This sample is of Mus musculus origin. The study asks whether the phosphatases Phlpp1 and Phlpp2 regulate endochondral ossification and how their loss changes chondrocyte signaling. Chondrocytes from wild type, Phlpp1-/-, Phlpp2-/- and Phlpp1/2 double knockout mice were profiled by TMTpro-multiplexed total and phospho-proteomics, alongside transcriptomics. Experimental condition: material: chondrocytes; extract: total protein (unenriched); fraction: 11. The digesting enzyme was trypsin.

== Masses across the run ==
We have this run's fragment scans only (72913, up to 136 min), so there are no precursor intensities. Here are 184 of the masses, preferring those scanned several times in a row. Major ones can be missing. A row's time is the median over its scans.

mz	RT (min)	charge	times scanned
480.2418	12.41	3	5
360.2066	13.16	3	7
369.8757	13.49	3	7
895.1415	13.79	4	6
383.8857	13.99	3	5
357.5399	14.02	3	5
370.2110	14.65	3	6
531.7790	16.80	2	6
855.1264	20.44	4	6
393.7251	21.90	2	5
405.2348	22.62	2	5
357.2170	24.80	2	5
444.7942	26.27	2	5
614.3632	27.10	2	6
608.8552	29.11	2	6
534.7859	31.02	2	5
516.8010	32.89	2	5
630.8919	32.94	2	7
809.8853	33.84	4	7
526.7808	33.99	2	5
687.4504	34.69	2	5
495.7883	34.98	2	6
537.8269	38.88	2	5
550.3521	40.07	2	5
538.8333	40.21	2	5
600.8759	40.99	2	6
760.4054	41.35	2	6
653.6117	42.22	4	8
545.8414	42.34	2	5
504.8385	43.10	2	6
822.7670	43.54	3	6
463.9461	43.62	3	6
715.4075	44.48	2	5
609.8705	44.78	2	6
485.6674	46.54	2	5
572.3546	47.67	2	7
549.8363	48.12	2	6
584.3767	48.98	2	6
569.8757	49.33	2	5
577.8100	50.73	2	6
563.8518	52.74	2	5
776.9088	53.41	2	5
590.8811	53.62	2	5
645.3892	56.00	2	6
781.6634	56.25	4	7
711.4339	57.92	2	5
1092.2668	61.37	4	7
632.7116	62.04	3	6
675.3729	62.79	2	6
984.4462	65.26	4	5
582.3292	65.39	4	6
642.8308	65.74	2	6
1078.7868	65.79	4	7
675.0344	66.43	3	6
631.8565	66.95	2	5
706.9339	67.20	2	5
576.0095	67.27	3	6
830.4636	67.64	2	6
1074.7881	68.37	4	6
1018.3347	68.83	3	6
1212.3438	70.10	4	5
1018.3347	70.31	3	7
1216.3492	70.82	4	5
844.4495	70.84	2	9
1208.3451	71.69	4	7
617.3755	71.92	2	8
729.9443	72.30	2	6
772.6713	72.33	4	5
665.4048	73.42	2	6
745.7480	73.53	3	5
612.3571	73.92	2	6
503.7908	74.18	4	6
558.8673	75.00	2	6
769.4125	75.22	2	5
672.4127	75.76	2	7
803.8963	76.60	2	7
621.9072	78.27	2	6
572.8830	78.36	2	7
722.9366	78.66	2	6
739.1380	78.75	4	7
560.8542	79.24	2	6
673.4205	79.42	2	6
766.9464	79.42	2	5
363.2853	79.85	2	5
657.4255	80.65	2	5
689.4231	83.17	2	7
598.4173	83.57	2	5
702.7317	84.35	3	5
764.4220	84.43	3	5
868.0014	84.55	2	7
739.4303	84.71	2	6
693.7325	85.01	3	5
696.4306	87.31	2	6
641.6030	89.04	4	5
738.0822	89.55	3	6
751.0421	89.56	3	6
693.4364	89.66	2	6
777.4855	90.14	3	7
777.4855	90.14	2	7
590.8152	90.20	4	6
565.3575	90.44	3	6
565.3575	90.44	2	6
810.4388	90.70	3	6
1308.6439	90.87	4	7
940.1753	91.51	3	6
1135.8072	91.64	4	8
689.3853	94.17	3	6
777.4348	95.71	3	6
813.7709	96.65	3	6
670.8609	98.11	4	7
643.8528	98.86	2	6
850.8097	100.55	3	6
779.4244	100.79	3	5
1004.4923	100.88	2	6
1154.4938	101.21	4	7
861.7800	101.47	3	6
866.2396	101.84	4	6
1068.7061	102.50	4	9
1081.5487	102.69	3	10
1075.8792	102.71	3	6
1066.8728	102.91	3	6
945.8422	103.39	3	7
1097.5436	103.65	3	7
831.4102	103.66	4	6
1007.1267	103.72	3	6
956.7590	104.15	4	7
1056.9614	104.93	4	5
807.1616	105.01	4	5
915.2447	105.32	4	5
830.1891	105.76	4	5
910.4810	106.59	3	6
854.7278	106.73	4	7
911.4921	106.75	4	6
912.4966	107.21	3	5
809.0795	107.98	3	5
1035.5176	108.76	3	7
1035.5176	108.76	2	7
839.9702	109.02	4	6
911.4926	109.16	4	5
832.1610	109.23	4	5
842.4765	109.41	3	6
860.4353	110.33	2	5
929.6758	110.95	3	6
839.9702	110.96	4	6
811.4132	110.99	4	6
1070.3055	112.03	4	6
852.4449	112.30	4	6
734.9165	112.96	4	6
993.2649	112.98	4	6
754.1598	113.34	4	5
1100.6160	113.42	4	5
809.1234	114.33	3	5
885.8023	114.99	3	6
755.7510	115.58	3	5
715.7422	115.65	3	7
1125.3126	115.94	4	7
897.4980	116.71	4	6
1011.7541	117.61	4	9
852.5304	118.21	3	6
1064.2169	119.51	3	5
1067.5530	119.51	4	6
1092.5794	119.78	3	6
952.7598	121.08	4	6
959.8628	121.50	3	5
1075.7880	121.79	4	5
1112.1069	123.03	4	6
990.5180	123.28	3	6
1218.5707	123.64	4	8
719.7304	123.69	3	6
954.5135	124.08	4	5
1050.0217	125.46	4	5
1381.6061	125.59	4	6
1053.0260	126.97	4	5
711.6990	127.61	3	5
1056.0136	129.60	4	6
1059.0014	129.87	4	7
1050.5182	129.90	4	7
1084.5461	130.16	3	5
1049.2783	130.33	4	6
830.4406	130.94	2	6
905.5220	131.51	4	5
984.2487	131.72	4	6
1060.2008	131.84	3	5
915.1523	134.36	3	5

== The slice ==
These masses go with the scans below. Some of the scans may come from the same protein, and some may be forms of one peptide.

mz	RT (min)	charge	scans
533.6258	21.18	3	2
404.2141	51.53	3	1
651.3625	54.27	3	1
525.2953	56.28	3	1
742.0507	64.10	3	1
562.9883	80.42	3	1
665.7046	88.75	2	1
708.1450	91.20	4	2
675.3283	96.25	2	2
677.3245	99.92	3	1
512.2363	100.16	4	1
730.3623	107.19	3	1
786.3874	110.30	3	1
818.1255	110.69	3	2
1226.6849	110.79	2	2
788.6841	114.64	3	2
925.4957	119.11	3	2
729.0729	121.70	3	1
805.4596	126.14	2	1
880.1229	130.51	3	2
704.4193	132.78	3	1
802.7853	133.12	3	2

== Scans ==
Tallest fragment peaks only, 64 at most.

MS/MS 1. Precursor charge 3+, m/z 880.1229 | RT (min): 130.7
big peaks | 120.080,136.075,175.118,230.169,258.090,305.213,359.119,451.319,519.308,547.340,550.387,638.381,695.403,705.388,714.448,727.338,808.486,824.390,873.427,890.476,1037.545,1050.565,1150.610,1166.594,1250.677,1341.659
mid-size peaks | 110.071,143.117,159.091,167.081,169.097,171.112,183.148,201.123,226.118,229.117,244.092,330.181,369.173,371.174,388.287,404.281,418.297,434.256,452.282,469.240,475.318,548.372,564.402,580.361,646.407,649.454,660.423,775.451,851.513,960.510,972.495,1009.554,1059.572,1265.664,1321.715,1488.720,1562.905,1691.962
Call: (tmtpro)-ELIDDFIFPASNVYLQYMR
Est. probability: 99%
Fragment matches: 175.12 = y1 | 873.43 = y6 | 972.50 = y7 | 1341.66 = y11 | 1488.72 = y12 | 434.26 = b1 | 547.34 = b2 | 660.42 = b3 | 775.45 = b4 | 890.48 = b5 | 1037.55 = b6 | 1009.55 = a6 | 469.24 = internal PASNV | 120.08 = Imm-F | 136.08 = Imm-Y | 305.21 = cleaved tag

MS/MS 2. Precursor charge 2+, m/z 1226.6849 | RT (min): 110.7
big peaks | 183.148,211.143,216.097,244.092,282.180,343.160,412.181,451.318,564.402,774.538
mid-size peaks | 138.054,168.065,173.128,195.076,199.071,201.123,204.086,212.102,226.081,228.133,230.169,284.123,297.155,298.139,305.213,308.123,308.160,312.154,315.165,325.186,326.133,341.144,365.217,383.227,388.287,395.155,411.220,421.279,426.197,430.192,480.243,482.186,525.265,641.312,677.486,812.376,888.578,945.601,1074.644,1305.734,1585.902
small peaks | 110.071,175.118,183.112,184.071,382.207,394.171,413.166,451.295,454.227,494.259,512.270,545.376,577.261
Call: NEVSLNPLPLATEEGNPLLK(tmtpro)
Est. probability: 99%
Fragment matches: 451.32 = y1 | 564.40 = y2 | 677.49 = y3 | 774.54 = y4 | 888.58 = y5 | 945.60 = y6 | 1074.64 = y7 | 1585.90 = y12 | 244.09 = b2 | 343.16 = b3 | 430.19 = b4 | 226.08 = b2-H2O | 326.13 = b3-NH3 | 412.18 = b4-H2O | 413.17 = b4-NH3 | 525.27 = b5-H2O | 216.10 = a2 | 315.17 = a3 | 173.13 = internal SL-CO | 183.11 = internal SL-H2O | 183.15 = internal PL-CO | 201.12 = internal SL | 211.14 = internal PL | 212.10 = internal NP | 228.13 = internal LN | 282.18 = internal PLA | 325.19 = internal LNP | 382.21 = internal GNPL | 383.23 = internal PLAT | 421.28 = internal PLPL | 512.27 = internal PLATE | 641.31 = internal PLATEE | 305.21 = cleaved tag

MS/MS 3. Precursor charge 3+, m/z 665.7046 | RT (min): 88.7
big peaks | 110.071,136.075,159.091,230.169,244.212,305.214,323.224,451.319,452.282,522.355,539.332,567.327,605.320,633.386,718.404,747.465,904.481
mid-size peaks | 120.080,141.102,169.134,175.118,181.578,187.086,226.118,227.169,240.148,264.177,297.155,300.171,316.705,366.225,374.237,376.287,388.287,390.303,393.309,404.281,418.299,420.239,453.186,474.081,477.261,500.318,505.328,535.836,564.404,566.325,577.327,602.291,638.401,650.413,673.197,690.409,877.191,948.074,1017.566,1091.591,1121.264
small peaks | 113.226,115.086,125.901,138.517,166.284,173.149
Call: (tmtpro)-DGQLWLC(cam)APQAK(tmtpro)
Est. probability: 99%
Fragment matches: 451.32 = y1 | 522.36 = y2 | 650.41 = y3 | 747.47 = y4 | 374.24 = y4 2+ | 420.24 = b1 | 477.26 = b2 | 605.32 = b3 | 718.40 = b4 | 904.48 = b5 | 1017.57 = b6 | 505.33 = y2-NH3 | 633.39 = y3-NH3 | 577.33 = a3 | 690.41 = a4 | 226.12 = internal PQ | 297.16 = internal APQ | 300.17 = internal LW | 159.09 = Imm-W | 305.21 = cleaved tag

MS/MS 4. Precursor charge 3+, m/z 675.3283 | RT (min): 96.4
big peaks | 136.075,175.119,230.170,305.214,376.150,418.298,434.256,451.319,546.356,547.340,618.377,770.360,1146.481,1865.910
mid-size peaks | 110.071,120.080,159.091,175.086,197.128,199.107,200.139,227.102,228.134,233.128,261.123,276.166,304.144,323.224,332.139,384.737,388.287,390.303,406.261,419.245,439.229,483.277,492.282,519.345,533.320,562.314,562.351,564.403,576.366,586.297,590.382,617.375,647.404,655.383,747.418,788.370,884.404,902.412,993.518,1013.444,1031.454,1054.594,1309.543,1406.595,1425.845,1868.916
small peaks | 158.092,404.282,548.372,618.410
Call: (tmtpro)-ELAPYDENW(ox)FYTR
Est. probability: 90%
Fragment matches: 175.12 = y1 | 276.17 = y2 | 439.23 = y3 | 586.30 = y4 | 788.37 = y5 | 902.41 = y6 | 1031.45 = y7 | 1146.48 = y8 | 1309.54 = y9 | 1406.60 = y10 | 434.26 = b1 | 547.34 = b2 | 618.38 = b3 | 993.52 = b6 | 158.09 = y1-NH3 | 770.36 = y5-H2O | 884.40 = y6-H2O | 1013.44 = y7-H2O | 406.26 = a1 | 519.35 = a2 | 590.38 = a3 | 233.13 = internal PY-CO | 261.12 = internal PY | 376.15 = internal PYD | 120.08 = Imm-F | 136.08 = Imm-Y | 159.09 = Imm-W | 305.21 = cleaved tag

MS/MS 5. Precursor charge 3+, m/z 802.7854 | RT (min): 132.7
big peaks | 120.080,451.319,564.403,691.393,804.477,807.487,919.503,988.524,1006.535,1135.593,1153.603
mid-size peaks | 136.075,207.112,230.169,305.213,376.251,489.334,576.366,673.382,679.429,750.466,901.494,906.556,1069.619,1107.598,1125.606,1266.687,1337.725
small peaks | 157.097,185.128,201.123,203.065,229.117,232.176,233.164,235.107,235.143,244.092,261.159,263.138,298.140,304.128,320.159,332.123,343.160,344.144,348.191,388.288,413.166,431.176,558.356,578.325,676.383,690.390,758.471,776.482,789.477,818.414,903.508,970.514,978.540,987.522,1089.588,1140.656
Call: (tmtpro)-ALSDIDSFIAYVGADLK(tmtpro)
Est. probability: 99%
Fragment matches: 451.32 = y1 | 564.40 = y2 | 679.43 = y3 | 750.47 = y4 | 807.49 = y5 | 906.56 = y6 | 1069.62 = y7 | 1140.66 = y8 | 376.25 = b1 | 489.33 = b2 | 576.37 = b3 | 691.39 = b4 | 804.48 = b5 | 919.50 = b6 | 1006.54 = b7 | 1153.60 = b8 | 1266.69 = b9 | 1337.73 = b10 | 789.48 = y5-H2O | 558.36 = b3-H2O | 673.38 = b4-H2O | 901.49 = b6-H2O | 988.52 = b7-H2O | 1135.59 = b8-H2O | 776.48 = a5 | 978.54 = a7 | 1125.61 = a8 | 157.10 = internal VG | 185.13 = internal IA | 201.12 = internal LS | 203.07 = internal SD | 207.11 = internal SF-CO | 229.12 = internal DI | 233.16 = internal FI-CO | 235.11 = internal SF | 235.14 = internal YV-CO | 244.09 = internal GAD | 261.16 = internal FI | 263.14 = internal YV | 320.16 = internal YVG | 343.16 = internal VGAD | 344.14 = internal DID | 348.19 = internal SFI | 431.18 = internal SDID | 120.08 = Imm-F | 136.08 = Imm-Y | 305.21 = cleaved tag

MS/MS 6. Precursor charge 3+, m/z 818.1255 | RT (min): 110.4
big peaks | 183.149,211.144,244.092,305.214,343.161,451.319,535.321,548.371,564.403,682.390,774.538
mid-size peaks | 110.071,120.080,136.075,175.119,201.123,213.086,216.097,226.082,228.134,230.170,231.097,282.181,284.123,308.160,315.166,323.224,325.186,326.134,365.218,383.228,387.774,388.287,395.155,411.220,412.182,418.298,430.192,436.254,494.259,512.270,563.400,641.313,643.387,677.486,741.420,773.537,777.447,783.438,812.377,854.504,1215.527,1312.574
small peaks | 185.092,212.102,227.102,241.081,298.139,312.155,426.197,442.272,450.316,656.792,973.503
The same neutral mass as scan 2, at another charge and at about the same time. Shared peaks include scan 2's b2, b3, b4, y1, y2, y3 and y4.
Call: NEVSLNPLPLATEEGNPLLK(tmtpro)
Est. probability: 90%
Fragment matches: 451.32 = y1 | 564.40 = y2 | 677.49 = y3 | 774.54 = y4 | 387.77 = y4 2+ | 244.09 = b2 | 343.16 = b3 | 430.19 = b4 | 226.08 = b2-H2O | 326.13 = b3-NH3 | 412.18 = b4-H2O | 216.10 = a2 | 315.17 = a3 | 183.15 = internal PL-CO | 201.12 = internal SL | 211.14 = internal PL | 212.10 = internal NP | 213.09 = internal TE-H2O | 228.13 = internal LN | 231.10 = internal TE | 282.18 = internal PLA | 325.19 = internal LNP | 383.23 = internal PLAT | 512.27 = internal PLATE | 641.31 = internal PLATEE | 305.21 = cleaved tag

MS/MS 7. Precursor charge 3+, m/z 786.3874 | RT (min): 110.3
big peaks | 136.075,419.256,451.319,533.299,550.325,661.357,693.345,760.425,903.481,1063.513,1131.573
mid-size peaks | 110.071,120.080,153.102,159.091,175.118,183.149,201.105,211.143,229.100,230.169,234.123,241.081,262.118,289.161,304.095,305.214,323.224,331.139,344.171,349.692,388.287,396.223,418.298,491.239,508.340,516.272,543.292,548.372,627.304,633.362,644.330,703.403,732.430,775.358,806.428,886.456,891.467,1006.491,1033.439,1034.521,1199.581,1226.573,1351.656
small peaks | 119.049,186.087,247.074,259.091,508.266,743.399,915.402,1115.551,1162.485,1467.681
Call: (tmtpro)-NNQVMDGYPMPIGQFWR
Est. probability: 99%
Fragment matches: 175.12 = y1 | 508.27 = y3 | 693.35 = y5 | 806.43 = y6 | 903.48 = y7 | 1034.52 = y8 | 1131.57 = y9 | 1351.66 = y11 | 419.26 = b1 | 533.30 = b2 | 661.36 = b3 | 760.43 = b4 | 891.47 = b5 | 1006.49 = b6 | 1063.51 = b7 | 1226.57 = b8 | 344.17 = y2-NH3 | 491.24 = y3-NH3 | 886.46 = y7-NH3 | 516.27 = b2-NH3 | 644.33 = b3-NH3 | 743.40 = b4-NH3 | 633.36 = a3 | 732.43 = a4 | 183.15 = internal PI-CO | 186.09 = internal GQ | 201.11 = internal PM-CO | 211.14 = internal PI | 229.10 = internal PM | 247.07 = internal MD | 304.10 = internal MDG | 396.22 = internal PIGQ | 543.29 = internal PIGQF | 120.08 = Imm-F | 136.08 = Imm-Y | 159.09 = Imm-W | 305.21 = cleaved tag

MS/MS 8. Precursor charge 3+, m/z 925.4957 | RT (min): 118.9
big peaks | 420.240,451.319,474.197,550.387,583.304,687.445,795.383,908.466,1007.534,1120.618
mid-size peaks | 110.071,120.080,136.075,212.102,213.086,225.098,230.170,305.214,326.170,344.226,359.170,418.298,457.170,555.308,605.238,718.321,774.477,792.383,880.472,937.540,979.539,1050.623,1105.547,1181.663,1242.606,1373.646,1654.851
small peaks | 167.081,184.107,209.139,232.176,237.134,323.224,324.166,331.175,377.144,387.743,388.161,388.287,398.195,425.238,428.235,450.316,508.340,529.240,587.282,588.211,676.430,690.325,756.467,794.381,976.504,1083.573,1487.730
Call: (tmtpro)-DYPDLVLPNFDMLYSHVK(tmtpro)
Est. probability: 99%
Fragment matches: 451.32 = y1 | 550.39 = y2 | 687.45 = y3 | 344.23 = y3 2+ | 774.48 = y4 | 387.74 = y4 2+ | 937.54 = y5 | 1050.62 = y6 | 1181.66 = y7 | 1654.85 = y11 | 420.24 = b1 | 583.30 = b2 | 795.38 = b4 | 908.47 = b5 | 1007.53 = b6 | 1120.62 = b7 | 756.47 = y4-H2O | 555.31 = a2 | 880.47 = a5 | 979.54 = a6 | 184.11 = internal PN-CO | 209.14 = internal HV-CO | 212.10 = internal PN | 213.09 = internal PD | 225.10 = internal SH | 237.13 = internal HV | 324.17 = internal SHV | 326.17 = internal PDL | 359.17 = internal PNF | 377.14 = internal NFD | 388.16 = internal YSH | 425.24 = internal PDLV | 474.20 = internal PNFD | 605.24 = internal PNFDM | 718.32 = internal PNFDML | 110.07 = Imm-H | 120.08 = Imm-F | 136.08 = Imm-Y | 305.21 = cleaved tag
Looks chimeric with: (tmtpro)-DEGWLAEHMLILGITNPAGK(tmtpro), 3+, precursor 925.18. Ions: 508.34 = y2 | 676.43 = y4 | 792.38 = b4 | 976.50 = b6 | 1105.55 = b7 | 1242.61 = b8 | 1373.65 = b9

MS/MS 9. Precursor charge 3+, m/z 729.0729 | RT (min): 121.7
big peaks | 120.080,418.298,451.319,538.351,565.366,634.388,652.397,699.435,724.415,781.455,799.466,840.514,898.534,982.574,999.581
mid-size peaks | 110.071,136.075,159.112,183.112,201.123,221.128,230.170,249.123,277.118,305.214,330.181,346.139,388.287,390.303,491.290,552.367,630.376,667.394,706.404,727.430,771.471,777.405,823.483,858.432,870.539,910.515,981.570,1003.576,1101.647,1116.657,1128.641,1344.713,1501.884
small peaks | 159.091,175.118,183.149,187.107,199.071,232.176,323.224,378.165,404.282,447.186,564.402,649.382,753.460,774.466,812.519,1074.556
Call: (tmtpro)-LFSFVTFESVGESK(tmtpro)
Est. probability: 99%
Fragment matches: 451.32 = y1 | 538.35 = y2 | 667.39 = y3 | 724.42 = y4 | 823.48 = y5 | 910.52 = y6 | 418.30 = b1 | 565.37 = b2 | 652.40 = b3 | 799.47 = b4 | 898.53 = b5 | 999.58 = b6 | 649.38 = y3-H2O | 706.40 = y4-H2O | 634.39 = b3-H2O | 781.46 = b4-H2O | 981.57 = b6-H2O | 1128.64 = b7-H2O | 1344.71 = b9-H2O | 390.30 = a1 | 771.47 = a4 | 870.54 = a5 | 159.11 = internal SV-CO | 183.11 = internal VT-H2O | 187.11 = internal SV | 201.12 = internal VT | 221.13 = internal TF-CO | 249.12 = internal TF | 277.12 = internal FE | 378.17 = internal TFE | 120.08 = Imm-F | 305.21 = cleaved tag

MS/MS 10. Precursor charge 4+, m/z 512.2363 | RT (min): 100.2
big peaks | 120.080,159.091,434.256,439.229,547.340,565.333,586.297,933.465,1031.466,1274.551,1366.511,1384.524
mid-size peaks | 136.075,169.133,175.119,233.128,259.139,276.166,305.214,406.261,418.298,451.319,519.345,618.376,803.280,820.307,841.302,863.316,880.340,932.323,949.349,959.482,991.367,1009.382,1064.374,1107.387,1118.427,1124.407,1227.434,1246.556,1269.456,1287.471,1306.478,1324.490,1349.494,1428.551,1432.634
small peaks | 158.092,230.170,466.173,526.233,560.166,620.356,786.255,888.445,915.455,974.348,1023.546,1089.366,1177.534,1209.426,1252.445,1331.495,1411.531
Compared with scan 4, this peptide measures about 21.95 Da heavier. Shared peaks include scan 4's b1, b2, b3, y1, y2, y3 and y4. Shifted by that mass: that scan's y9 to 1331.50, y10 to 1428.55.
Call: (tmtpro)-ELAPYDENWFYTR + a calcium ion in place of two protons (+37.947 Da) (site open)
Est. probability: 90%
Fragment matches: 175.12 = y1 | 276.17 = y2 | 439.23 = y3 | 586.30 = y4 | 1331.50 = y9 | 1428.55 = y10 | 434.26 = b1 | 547.34 = b2 | 618.38 = b3 | 1274.55 = b8 | 158.09 = y1-NH3 | 259.14 = y2-NH3 | 1411.53 = y10-NH3 | 406.26 = a1 | 519.35 = a2 | 1246.56 = a8 | 120.08 = Imm-F | 136.08 = Imm-Y | 159.09 = Imm-W | 305.21 = cleaved tag

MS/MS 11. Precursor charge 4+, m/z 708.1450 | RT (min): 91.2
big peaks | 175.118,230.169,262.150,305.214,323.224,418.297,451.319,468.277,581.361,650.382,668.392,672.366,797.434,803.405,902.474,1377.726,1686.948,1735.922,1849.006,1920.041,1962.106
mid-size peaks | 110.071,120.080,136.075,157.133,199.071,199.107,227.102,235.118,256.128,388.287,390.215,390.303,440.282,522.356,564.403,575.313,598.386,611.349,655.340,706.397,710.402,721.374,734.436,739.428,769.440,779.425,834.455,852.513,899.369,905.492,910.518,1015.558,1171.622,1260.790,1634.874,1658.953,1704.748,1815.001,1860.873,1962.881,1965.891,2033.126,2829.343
Call: (tmtpro)-YISEIAITTRPHQIVMPSAIER
Est. probability: 99%
Fragment matches: 175.12 = y1 | 575.31 = y5 | 672.37 = y6 | 803.41 = y7 | 902.47 = y8 | 1015.56 = y9 | 1377.73 = y12 | 1634.87 = y14 | 1735.92 = y15 | 1849.01 = y16 | 1920.04 = y17 | 2033.13 = y18 | 468.28 = b1 | 581.36 = b2 | 668.39 = b3 | 797.43 = b4 | 910.52 = b5 | 1686.95 = b12 | 1815.00 = b13 | 655.34 = y6-NH3 | 650.38 = b3-H2O | 779.43 = b4-H2O | 440.28 = a1 | 769.44 = a4 | 1658.95 = a12 | 235.12 = internal PH | 256.13 = internal PSA | 110.07 = Imm-H | 136.08 = Imm-Y | 305.21 = cleaved tag

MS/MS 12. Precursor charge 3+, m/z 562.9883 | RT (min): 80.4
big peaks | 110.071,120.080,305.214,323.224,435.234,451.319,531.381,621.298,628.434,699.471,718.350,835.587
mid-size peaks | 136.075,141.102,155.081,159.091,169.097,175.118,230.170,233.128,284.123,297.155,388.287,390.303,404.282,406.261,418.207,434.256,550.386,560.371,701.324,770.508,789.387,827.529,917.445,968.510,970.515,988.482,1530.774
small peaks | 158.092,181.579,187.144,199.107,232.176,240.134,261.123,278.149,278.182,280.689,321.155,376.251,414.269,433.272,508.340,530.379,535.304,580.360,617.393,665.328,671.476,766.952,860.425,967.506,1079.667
Call: (tmtpro)-LLPAAGAAPGEPYR
Est. probability: 99%
Fragment matches: 175.12 = y1 | 435.23 = y3 | 621.30 = y5 | 718.35 = y6 | 789.39 = y7 | 860.43 = y8 | 917.45 = y9 | 988.48 = y10 | 531.38 = b2 | 628.43 = b3 | 699.47 = b4 | 770.51 = b5 | 827.53 = b6 | 158.09 = y1-NH3 | 321.16 = y2-NH3 | 418.21 = y3-NH3 | 701.32 = y6-NH3 | 390.30 = a1 | 671.48 = a4 | 141.10 = internal PA-CO | 155.08 = internal PG | 169.10 = internal PA | 233.13 = internal PY-CO | 240.13 = internal PAA | 261.12 = internal PY | 284.12 = internal PGE | 297.16 = internal PAAG | 136.08 = Imm-Y | 305.21 = cleaved tag

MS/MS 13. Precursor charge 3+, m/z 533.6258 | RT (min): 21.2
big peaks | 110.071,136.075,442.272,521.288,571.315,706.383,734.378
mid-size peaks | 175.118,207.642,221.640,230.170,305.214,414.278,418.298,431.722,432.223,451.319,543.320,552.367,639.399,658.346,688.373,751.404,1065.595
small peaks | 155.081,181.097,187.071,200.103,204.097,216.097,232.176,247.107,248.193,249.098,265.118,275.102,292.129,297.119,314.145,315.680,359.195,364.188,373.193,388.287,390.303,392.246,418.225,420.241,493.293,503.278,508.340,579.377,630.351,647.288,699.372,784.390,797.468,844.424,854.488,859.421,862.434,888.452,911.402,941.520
Call: (tmtpro)-SEHSGGTSTK(tmtpro)
Est. probability: 99%
Fragment matches: 451.32 = y1 | 552.37 = y2 | 639.40 = y3 | 797.47 = y5 | 854.49 = y6 | 941.52 = y7 | 392.25 = b1 | 521.29 = b2 | 658.35 = b3 | 373.19 = b4 2+ | 859.42 = b6 | 503.28 = b2-H2O | 364.19 = b4-H2O 2+ | 784.39 = b5-H2O | 493.29 = a2 | 630.35 = a3 | 216.10 = internal GGT | 110.07 = Imm-H | 305.21 = cleaved tag

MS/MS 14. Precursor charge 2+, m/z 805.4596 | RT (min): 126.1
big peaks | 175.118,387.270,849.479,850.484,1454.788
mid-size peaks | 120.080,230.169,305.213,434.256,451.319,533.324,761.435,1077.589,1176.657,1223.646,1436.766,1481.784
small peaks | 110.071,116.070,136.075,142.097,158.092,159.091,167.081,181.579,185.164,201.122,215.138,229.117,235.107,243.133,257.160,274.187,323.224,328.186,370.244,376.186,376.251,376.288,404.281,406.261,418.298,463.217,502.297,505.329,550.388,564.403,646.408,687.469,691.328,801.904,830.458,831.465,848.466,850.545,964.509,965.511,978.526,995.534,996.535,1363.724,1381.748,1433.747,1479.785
Call: (tmtpro)-EVLDSFLDLVR
Est. probability: 99%
Fragment matches: 175.12 = y1 | 274.19 = y2 | 387.27 = y3 | 502.30 = y4 | 849.48 = y7 | 964.51 = y8 | 1077.59 = y9 | 1176.66 = y10 | 434.26 = b1 | 533.32 = b2 | 646.41 = b3 | 761.44 = b4 | 848.47 = b5 | 995.53 = b6 | 1223.65 = b8 | 158.09 = y1-NH3 | 257.16 = y2-NH3 | 370.24 = y3-NH3 | 831.47 = y7-H2O | 830.46 = b5-H2O | 406.26 = a1 | 505.33 = a2 | 201.12 = internal LD-CO | 229.12 = internal LD | 235.11 = internal SF | 328.19 = internal VLD | 376.19 = internal FLD | 463.22 = internal LDSF | 120.08 = Imm-F | 305.21 = cleaved tag

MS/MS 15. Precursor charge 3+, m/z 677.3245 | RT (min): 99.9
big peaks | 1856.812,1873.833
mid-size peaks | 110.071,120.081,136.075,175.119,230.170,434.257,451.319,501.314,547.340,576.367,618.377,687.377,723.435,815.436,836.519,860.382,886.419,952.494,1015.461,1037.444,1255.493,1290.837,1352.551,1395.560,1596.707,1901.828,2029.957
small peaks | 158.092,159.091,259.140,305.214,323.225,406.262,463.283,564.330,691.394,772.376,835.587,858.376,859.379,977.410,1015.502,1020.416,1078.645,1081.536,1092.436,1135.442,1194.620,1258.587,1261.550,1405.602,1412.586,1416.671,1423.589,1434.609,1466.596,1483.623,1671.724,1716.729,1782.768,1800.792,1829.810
Compared with scan 4, this peptide measures about 5.99 Da heavier. Shared peaks include that scan's b1, b2, b3 and y1. Moved by the same mass: that scan's y10 to 1412.59.
Call: (tmtpro)-ELAPYDENWFYTR with a sodium ion in place of a proton (+21.982 Da); the site is not settled
Est. probability: 90%
Fragment matches: 175.12 = y1 | 772.38 = y5 | 886.42 = y6 | 1015.46 = y7 | 1412.59 = y10 | 1483.62 = y11 | 1596.71 = y12 | 434.26 = b1 | 547.34 = b2 | 618.38 = b3 | 1015.50 = b6 | 1258.59 = b8 | 158.09 = y1-NH3 | 259.14 = y2-NH3 | 1135.44 = y8-NH3 | 1395.56 = y10-NH3 | 1466.60 = y11-NH3 | 406.26 = a1 | 2029.96 = precursor | 120.08 = Imm-F | 136.08 = Imm-Y | 159.09 = Imm-W | 305.21 = cleaved tag

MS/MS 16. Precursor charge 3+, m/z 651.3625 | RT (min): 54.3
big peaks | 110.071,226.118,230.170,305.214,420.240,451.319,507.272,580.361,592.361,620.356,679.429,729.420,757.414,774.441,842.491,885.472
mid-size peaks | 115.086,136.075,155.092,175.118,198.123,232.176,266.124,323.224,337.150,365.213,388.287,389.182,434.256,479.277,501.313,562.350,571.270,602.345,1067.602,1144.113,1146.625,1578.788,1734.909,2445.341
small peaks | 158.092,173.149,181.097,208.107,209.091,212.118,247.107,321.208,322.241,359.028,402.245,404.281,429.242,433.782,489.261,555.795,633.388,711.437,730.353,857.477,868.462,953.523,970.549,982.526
Call: (tmtpro)-DSLHQPQYVEK(tmtpro)
Est. probability: 99%
Fragment matches: 451.32 = y1 | 580.36 = y2 | 679.43 = y3 | 842.49 = y4 | 970.55 = y5 | 1067.60 = y6 | 420.24 = b1 | 507.27 = b2 | 620.36 = b3 | 757.41 = b4 | 885.47 = b5 | 982.53 = b6 | 555.80 = b7 2+ | 562.35 = y2-H2O | 953.52 = y5-NH3 | 489.26 = b2-H2O | 602.35 = b3-H2O | 479.28 = a2 | 592.36 = a3 | 729.42 = a4 | 857.48 = a5 | 198.12 = internal QP-CO | 226.12 = internal QP | 266.12 = internal HQ | 389.18 = internal PQY | 110.07 = Imm-H | 136.08 = Imm-Y | 305.21 = cleaved tag

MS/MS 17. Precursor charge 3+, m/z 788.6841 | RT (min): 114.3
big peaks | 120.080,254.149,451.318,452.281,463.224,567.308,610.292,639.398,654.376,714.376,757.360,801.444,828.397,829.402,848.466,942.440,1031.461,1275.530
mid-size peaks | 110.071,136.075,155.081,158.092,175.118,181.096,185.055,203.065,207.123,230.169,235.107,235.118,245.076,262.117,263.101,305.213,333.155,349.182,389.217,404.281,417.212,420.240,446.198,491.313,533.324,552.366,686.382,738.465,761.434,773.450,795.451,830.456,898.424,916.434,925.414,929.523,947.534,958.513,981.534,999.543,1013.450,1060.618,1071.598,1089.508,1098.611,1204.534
Call: (tmtpro)-FDFDSDEDFNAFFNSSR
Est. probability: 99%
Fragment matches: 175.12 = y1 | 349.18 = y3 | 463.22 = y4 | 610.29 = y5 | 757.36 = y6 | 828.40 = y7 | 942.44 = y8 | 1089.51 = y9 | 1204.53 = y10 | 452.28 = b1 | 567.31 = b2 | 714.38 = b3 | 829.40 = b4 | 916.43 = b5 | 1031.46 = b6 | 1275.53 = b8 | 158.09 = y1-NH3 | 446.20 = y4-NH3 | 925.41 = y8-NH3 | 898.42 = b5-H2O | 1013.45 = b6-H2O | 686.38 = a3 | 185.06 = internal DS-H2O | 203.07 = internal DS | 235.11 = internal DF-CO | 245.08 = internal DE | 262.12 = internal FN | 263.10 = internal DF | 333.16 = internal FNA | 120.08 = Imm-F | 305.21 = cleaved tag
Looks chimeric with: (tmtpro)-DLLDSVLPHLYNETK(tmtpro), 3+, precursor 789.11. Ions: 451.32 = y1 | 533.32 = b2 | 552.37 = y2 | 761.43 = b4 | 795.45 = y4 | 848.47 = b5 | 947.53 = b6 | 958.51 = y5 | 1060.62 = b7 | 1071.60 = y6

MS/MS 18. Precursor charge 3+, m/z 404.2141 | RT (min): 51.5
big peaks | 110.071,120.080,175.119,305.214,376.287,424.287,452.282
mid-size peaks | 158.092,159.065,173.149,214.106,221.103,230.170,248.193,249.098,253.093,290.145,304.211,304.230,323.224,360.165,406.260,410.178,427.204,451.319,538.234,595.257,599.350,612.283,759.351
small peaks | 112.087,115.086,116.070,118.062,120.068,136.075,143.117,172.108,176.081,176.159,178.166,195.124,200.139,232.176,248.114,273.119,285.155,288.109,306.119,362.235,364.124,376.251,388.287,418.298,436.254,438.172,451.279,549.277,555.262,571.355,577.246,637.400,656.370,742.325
Call: (tmtpro)-FFGQHDR
Est. probability: 99%
Fragment matches: 175.12 = y1 | 290.15 = y2 | 427.20 = y3 | 214.11 = y3 2+ | 555.26 = y4 | 612.28 = y5 | 759.35 = y6 | 452.28 = b1 | 599.35 = b2 | 656.37 = b3 | 158.09 = y1-NH3 | 273.12 = y2-NH3 | 410.18 = y3-NH3 | 538.23 = y4-NH3 | 595.26 = y5-NH3 | 742.33 = y6-NH3 | 424.29 = a1 | 571.36 = a2 | 253.09 = internal HD | 438.17 = internal GQHD | 110.07 = Imm-H | 112.09 = Imm-R-NH3 | 120.08 = Imm-F | 305.21 = cleaved tag

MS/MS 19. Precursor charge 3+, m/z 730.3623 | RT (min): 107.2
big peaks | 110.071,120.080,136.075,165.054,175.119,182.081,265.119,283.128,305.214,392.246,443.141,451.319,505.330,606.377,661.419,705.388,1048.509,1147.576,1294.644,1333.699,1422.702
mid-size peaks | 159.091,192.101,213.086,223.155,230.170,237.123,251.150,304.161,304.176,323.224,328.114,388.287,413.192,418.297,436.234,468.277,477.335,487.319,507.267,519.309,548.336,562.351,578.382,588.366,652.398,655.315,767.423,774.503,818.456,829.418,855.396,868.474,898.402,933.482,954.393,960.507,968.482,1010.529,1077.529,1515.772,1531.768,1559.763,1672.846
Call: (tmtpro)-SLTPDDDVFQHLAYTY
Est. probability: 99%
Fragment matches: 182.08 = y1 | 283.13 = y2 | 392.25 = b1 | 505.33 = b2 | 606.38 = b3 | 818.46 = b5 | 933.48 = b6 | 1048.51 = b7 | 1147.58 = b8 | 1294.64 = b9 | 1422.70 = b10 | 1559.76 = b11 | 1672.85 = b12 | 265.12 = y2-H2O | 487.32 = b2-H2O | 588.37 = b3-H2O | 477.34 = a2 | 578.38 = a3 | 1531.77 = a11 | 213.09 = internal PD | 223.16 = internal HL-CO | 251.15 = internal HL | 328.11 = internal PDD | 413.19 = internal FQH | 443.14 = internal PDDD | 110.07 = Imm-H | 120.08 = Imm-F | 136.08 = Imm-Y | 305.21 = cleaved tag

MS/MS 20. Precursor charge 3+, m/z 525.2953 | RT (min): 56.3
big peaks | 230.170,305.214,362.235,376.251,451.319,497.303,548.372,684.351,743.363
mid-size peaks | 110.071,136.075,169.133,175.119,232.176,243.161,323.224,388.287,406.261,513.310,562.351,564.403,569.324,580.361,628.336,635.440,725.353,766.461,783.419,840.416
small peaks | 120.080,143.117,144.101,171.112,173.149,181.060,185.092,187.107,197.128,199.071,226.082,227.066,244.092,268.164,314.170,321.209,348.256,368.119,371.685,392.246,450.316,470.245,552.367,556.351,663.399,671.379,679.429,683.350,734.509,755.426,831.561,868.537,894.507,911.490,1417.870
Call: (tmtpro)-TYDVQDPK(tmtpro)
Est. probability: 99%
Fragment matches: 451.32 = y1 | 548.37 = y2 | 663.40 = y3 | 406.26 = b1 | 569.32 = b2 | 684.35 = b3 | 783.42 = b4 | 755.43 = a4 | 136.08 = Imm-Y | 305.21 = cleaved tag

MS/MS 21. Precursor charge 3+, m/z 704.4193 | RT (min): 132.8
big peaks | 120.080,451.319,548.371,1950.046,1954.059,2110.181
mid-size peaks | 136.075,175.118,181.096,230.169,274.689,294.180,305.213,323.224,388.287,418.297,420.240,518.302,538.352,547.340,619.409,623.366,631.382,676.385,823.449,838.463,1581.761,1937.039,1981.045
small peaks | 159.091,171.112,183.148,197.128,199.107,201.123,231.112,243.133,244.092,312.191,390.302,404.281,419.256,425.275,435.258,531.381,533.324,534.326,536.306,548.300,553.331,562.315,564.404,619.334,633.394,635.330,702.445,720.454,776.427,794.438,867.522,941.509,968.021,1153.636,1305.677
Call: not identified

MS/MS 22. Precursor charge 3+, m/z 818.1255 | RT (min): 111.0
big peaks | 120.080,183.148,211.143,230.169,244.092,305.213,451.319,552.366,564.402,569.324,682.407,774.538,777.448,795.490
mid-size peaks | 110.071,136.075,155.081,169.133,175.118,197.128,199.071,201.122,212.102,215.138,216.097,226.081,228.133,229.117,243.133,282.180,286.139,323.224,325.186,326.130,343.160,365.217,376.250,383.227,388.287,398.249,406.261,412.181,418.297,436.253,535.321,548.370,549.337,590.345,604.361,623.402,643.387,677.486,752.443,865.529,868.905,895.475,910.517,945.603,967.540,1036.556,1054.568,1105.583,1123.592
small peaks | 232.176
Same precursor as scan 6. Recurring here: scan 6's b2, b3, y1, y2, y3 and y4.
Call: NEVSLNPLPLATEEGNPLLK(tmtpro)
Est. probability: 90%
Fragment matches: 451.32 = y1 | 564.40 = y2 | 677.49 = y3 | 774.54 = y4 | 945.60 = y6 | 244.09 = b2 | 343.16 = b3 | 226.08 = b2-H2O | 326.13 = b3-NH3 | 412.18 = b4-H2O | 216.10 = a2 | 282.18 = internal PLA | 325.19 = internal LNP | 383.23 = internal PLAT | 305.21 = cleaved tag

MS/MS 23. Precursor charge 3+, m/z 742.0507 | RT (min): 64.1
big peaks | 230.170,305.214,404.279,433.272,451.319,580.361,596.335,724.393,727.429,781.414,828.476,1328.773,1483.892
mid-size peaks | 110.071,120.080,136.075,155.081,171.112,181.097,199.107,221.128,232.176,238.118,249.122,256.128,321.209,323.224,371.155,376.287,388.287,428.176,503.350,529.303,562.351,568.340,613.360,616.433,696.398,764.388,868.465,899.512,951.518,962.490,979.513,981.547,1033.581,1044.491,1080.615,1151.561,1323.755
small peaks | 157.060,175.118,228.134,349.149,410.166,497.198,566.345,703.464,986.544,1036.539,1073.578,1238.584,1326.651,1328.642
Call: (tmtpro)-QYQGPTGDSSATFEK(tmtpro)
Est. probability: 99%
Fragment matches: 451.32 = y1 | 580.36 = y2 | 727.43 = y3 | 828.48 = y4 | 899.51 = y5 | 986.54 = y6 | 1073.58 = y7 | 433.27 = b1 | 596.34 = b2 | 724.39 = b3 | 781.41 = b4 | 979.51 = b6 | 1036.54 = b7 | 1151.56 = b8 | 1238.58 = b9 | 562.35 = y2-H2O | 764.39 = b4-NH3 | 962.49 = b6-NH3 | 568.34 = a2 | 696.40 = a3 | 951.52 = a6 | 155.08 = internal GP | 171.11 = internal PT-CO | 181.10 = internal PT-H2O | 199.11 = internal PT | 221.13 = internal TF-CO | 238.12 = internal GPT-H2O | 249.12 = internal TF | 256.13 = internal GPT | 349.15 = internal YQG | 371.16 = internal PTGD | 120.08 = Imm-F | 136.08 = Imm-Y | 305.21 = cleaved tag
Looks chimeric with: (tmtpro)-VVLSSQDK(tmtpro), 2+, precursor 742.45. Ions: 503.35 = b2 | 566.35 = y2 | 616.43 = b3 | 703.46 = b4 | 868.47 = y5 | 981.55 = y6 | 1033.58 = b7 | 1080.62 = y7

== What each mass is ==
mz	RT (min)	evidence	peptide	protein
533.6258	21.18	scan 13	(tmtpro)-SEHSGGTSTK(tmtpro)	Zmynd8
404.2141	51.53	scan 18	(tmtpro)-FFGQHDR	Zmynd8
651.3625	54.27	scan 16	(tmtpro)-DSLHQPQYVEK(tmtpro)	Usp9x (or a close relative)
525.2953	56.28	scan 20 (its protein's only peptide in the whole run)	(tmtpro)-TYDVQDPK(tmtpro)	Odr4 (rests on one peptide)
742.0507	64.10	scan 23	(tmtpro)-QYQGPTGDSSATFEK(tmtpro)	Slc1a5
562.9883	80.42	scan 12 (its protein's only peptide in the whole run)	(tmtpro)-LLPAAGAAPGEPYR	Nbn (rests on one peptide)
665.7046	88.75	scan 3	(tmtpro)-DGQLWLC(cam)APQAK(tmtpro)	Usp9x
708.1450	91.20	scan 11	(tmtpro)-YISEIAITTRPHQIVMPSAIER	Usp9x
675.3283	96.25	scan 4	(tmtpro)-ELAPYDENW(ox)FYTR	Rps19
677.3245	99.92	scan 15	(tmtpro)-ELAPYDENWFYTR with a sodium ion in place of a proton (+21.982 Da); the site is not settled	Rps19
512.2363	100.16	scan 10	(tmtpro)-ELAPYDENWFYTR + a calcium ion in place of two protons (+37.947 Da) (site open)	Rps19
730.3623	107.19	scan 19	(tmtpro)-SLTPDDDVFQHLAYTY	Cpm
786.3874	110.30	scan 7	(tmtpro)-NNQVMDGYPMPIGQFWR	Mmp14
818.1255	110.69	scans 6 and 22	NEVSLNPLPLATEEGNPLLK(tmtpro)	Slc1a5
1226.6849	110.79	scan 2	NEVSLNPLPLATEEGNPLLK(tmtpro)	Slc1a5
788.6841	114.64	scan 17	(tmtpro)-FDFDSDEDFNAFFNSSR	Xpo5
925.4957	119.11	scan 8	(tmtpro)-DYPDLVLPNFDMLYSHVK(tmtpro)	Xpo5
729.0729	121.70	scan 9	(tmtpro)-LFSFVTFESVGESK(tmtpro)	Xpo5
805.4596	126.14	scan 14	(tmtpro)-EVLDSFLDLVR	Slc1a5
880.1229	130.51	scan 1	(tmtpro)-ELIDDFIFPASNVYLQYMR	Usp9x
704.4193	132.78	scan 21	no label	-
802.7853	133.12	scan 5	(tmtpro)-ALSDIDSFIAYVGADLK(tmtpro)	Xpo5

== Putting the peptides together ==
- Scans 1, 3, 11 and 16: 4 peptides of Ubiquitin carboxyl-terminal hydrolase 9X (Usp9x, P70398). These scans cover residues 402-412, 667-678, 1461-1479 and 1968-1989 of its 2559 residues. 1 of the peptides could also come from a close relative.
- Scans 2, 6, 14, 22 and 23: 3 peptides of Amino acid transporter (Slc1a5, Q5U647). These scans cover residues 182-192 and 518-552 of its 556 residues.
- Scans 5, 8, 9 and 17: 4 peptides of Exportin-5 (Xpo5, Q924C1). These scans cover residues 424-440, 577-590, 614-631 and 688-704 of its 1204 residues.
- Scans 13 and 18: 2 peptides of Protein kinase C binding protein 1 (Zmynd8, Q80Y82). These scans cover residues 331-337 and 1229-1238 of its 1255 residues.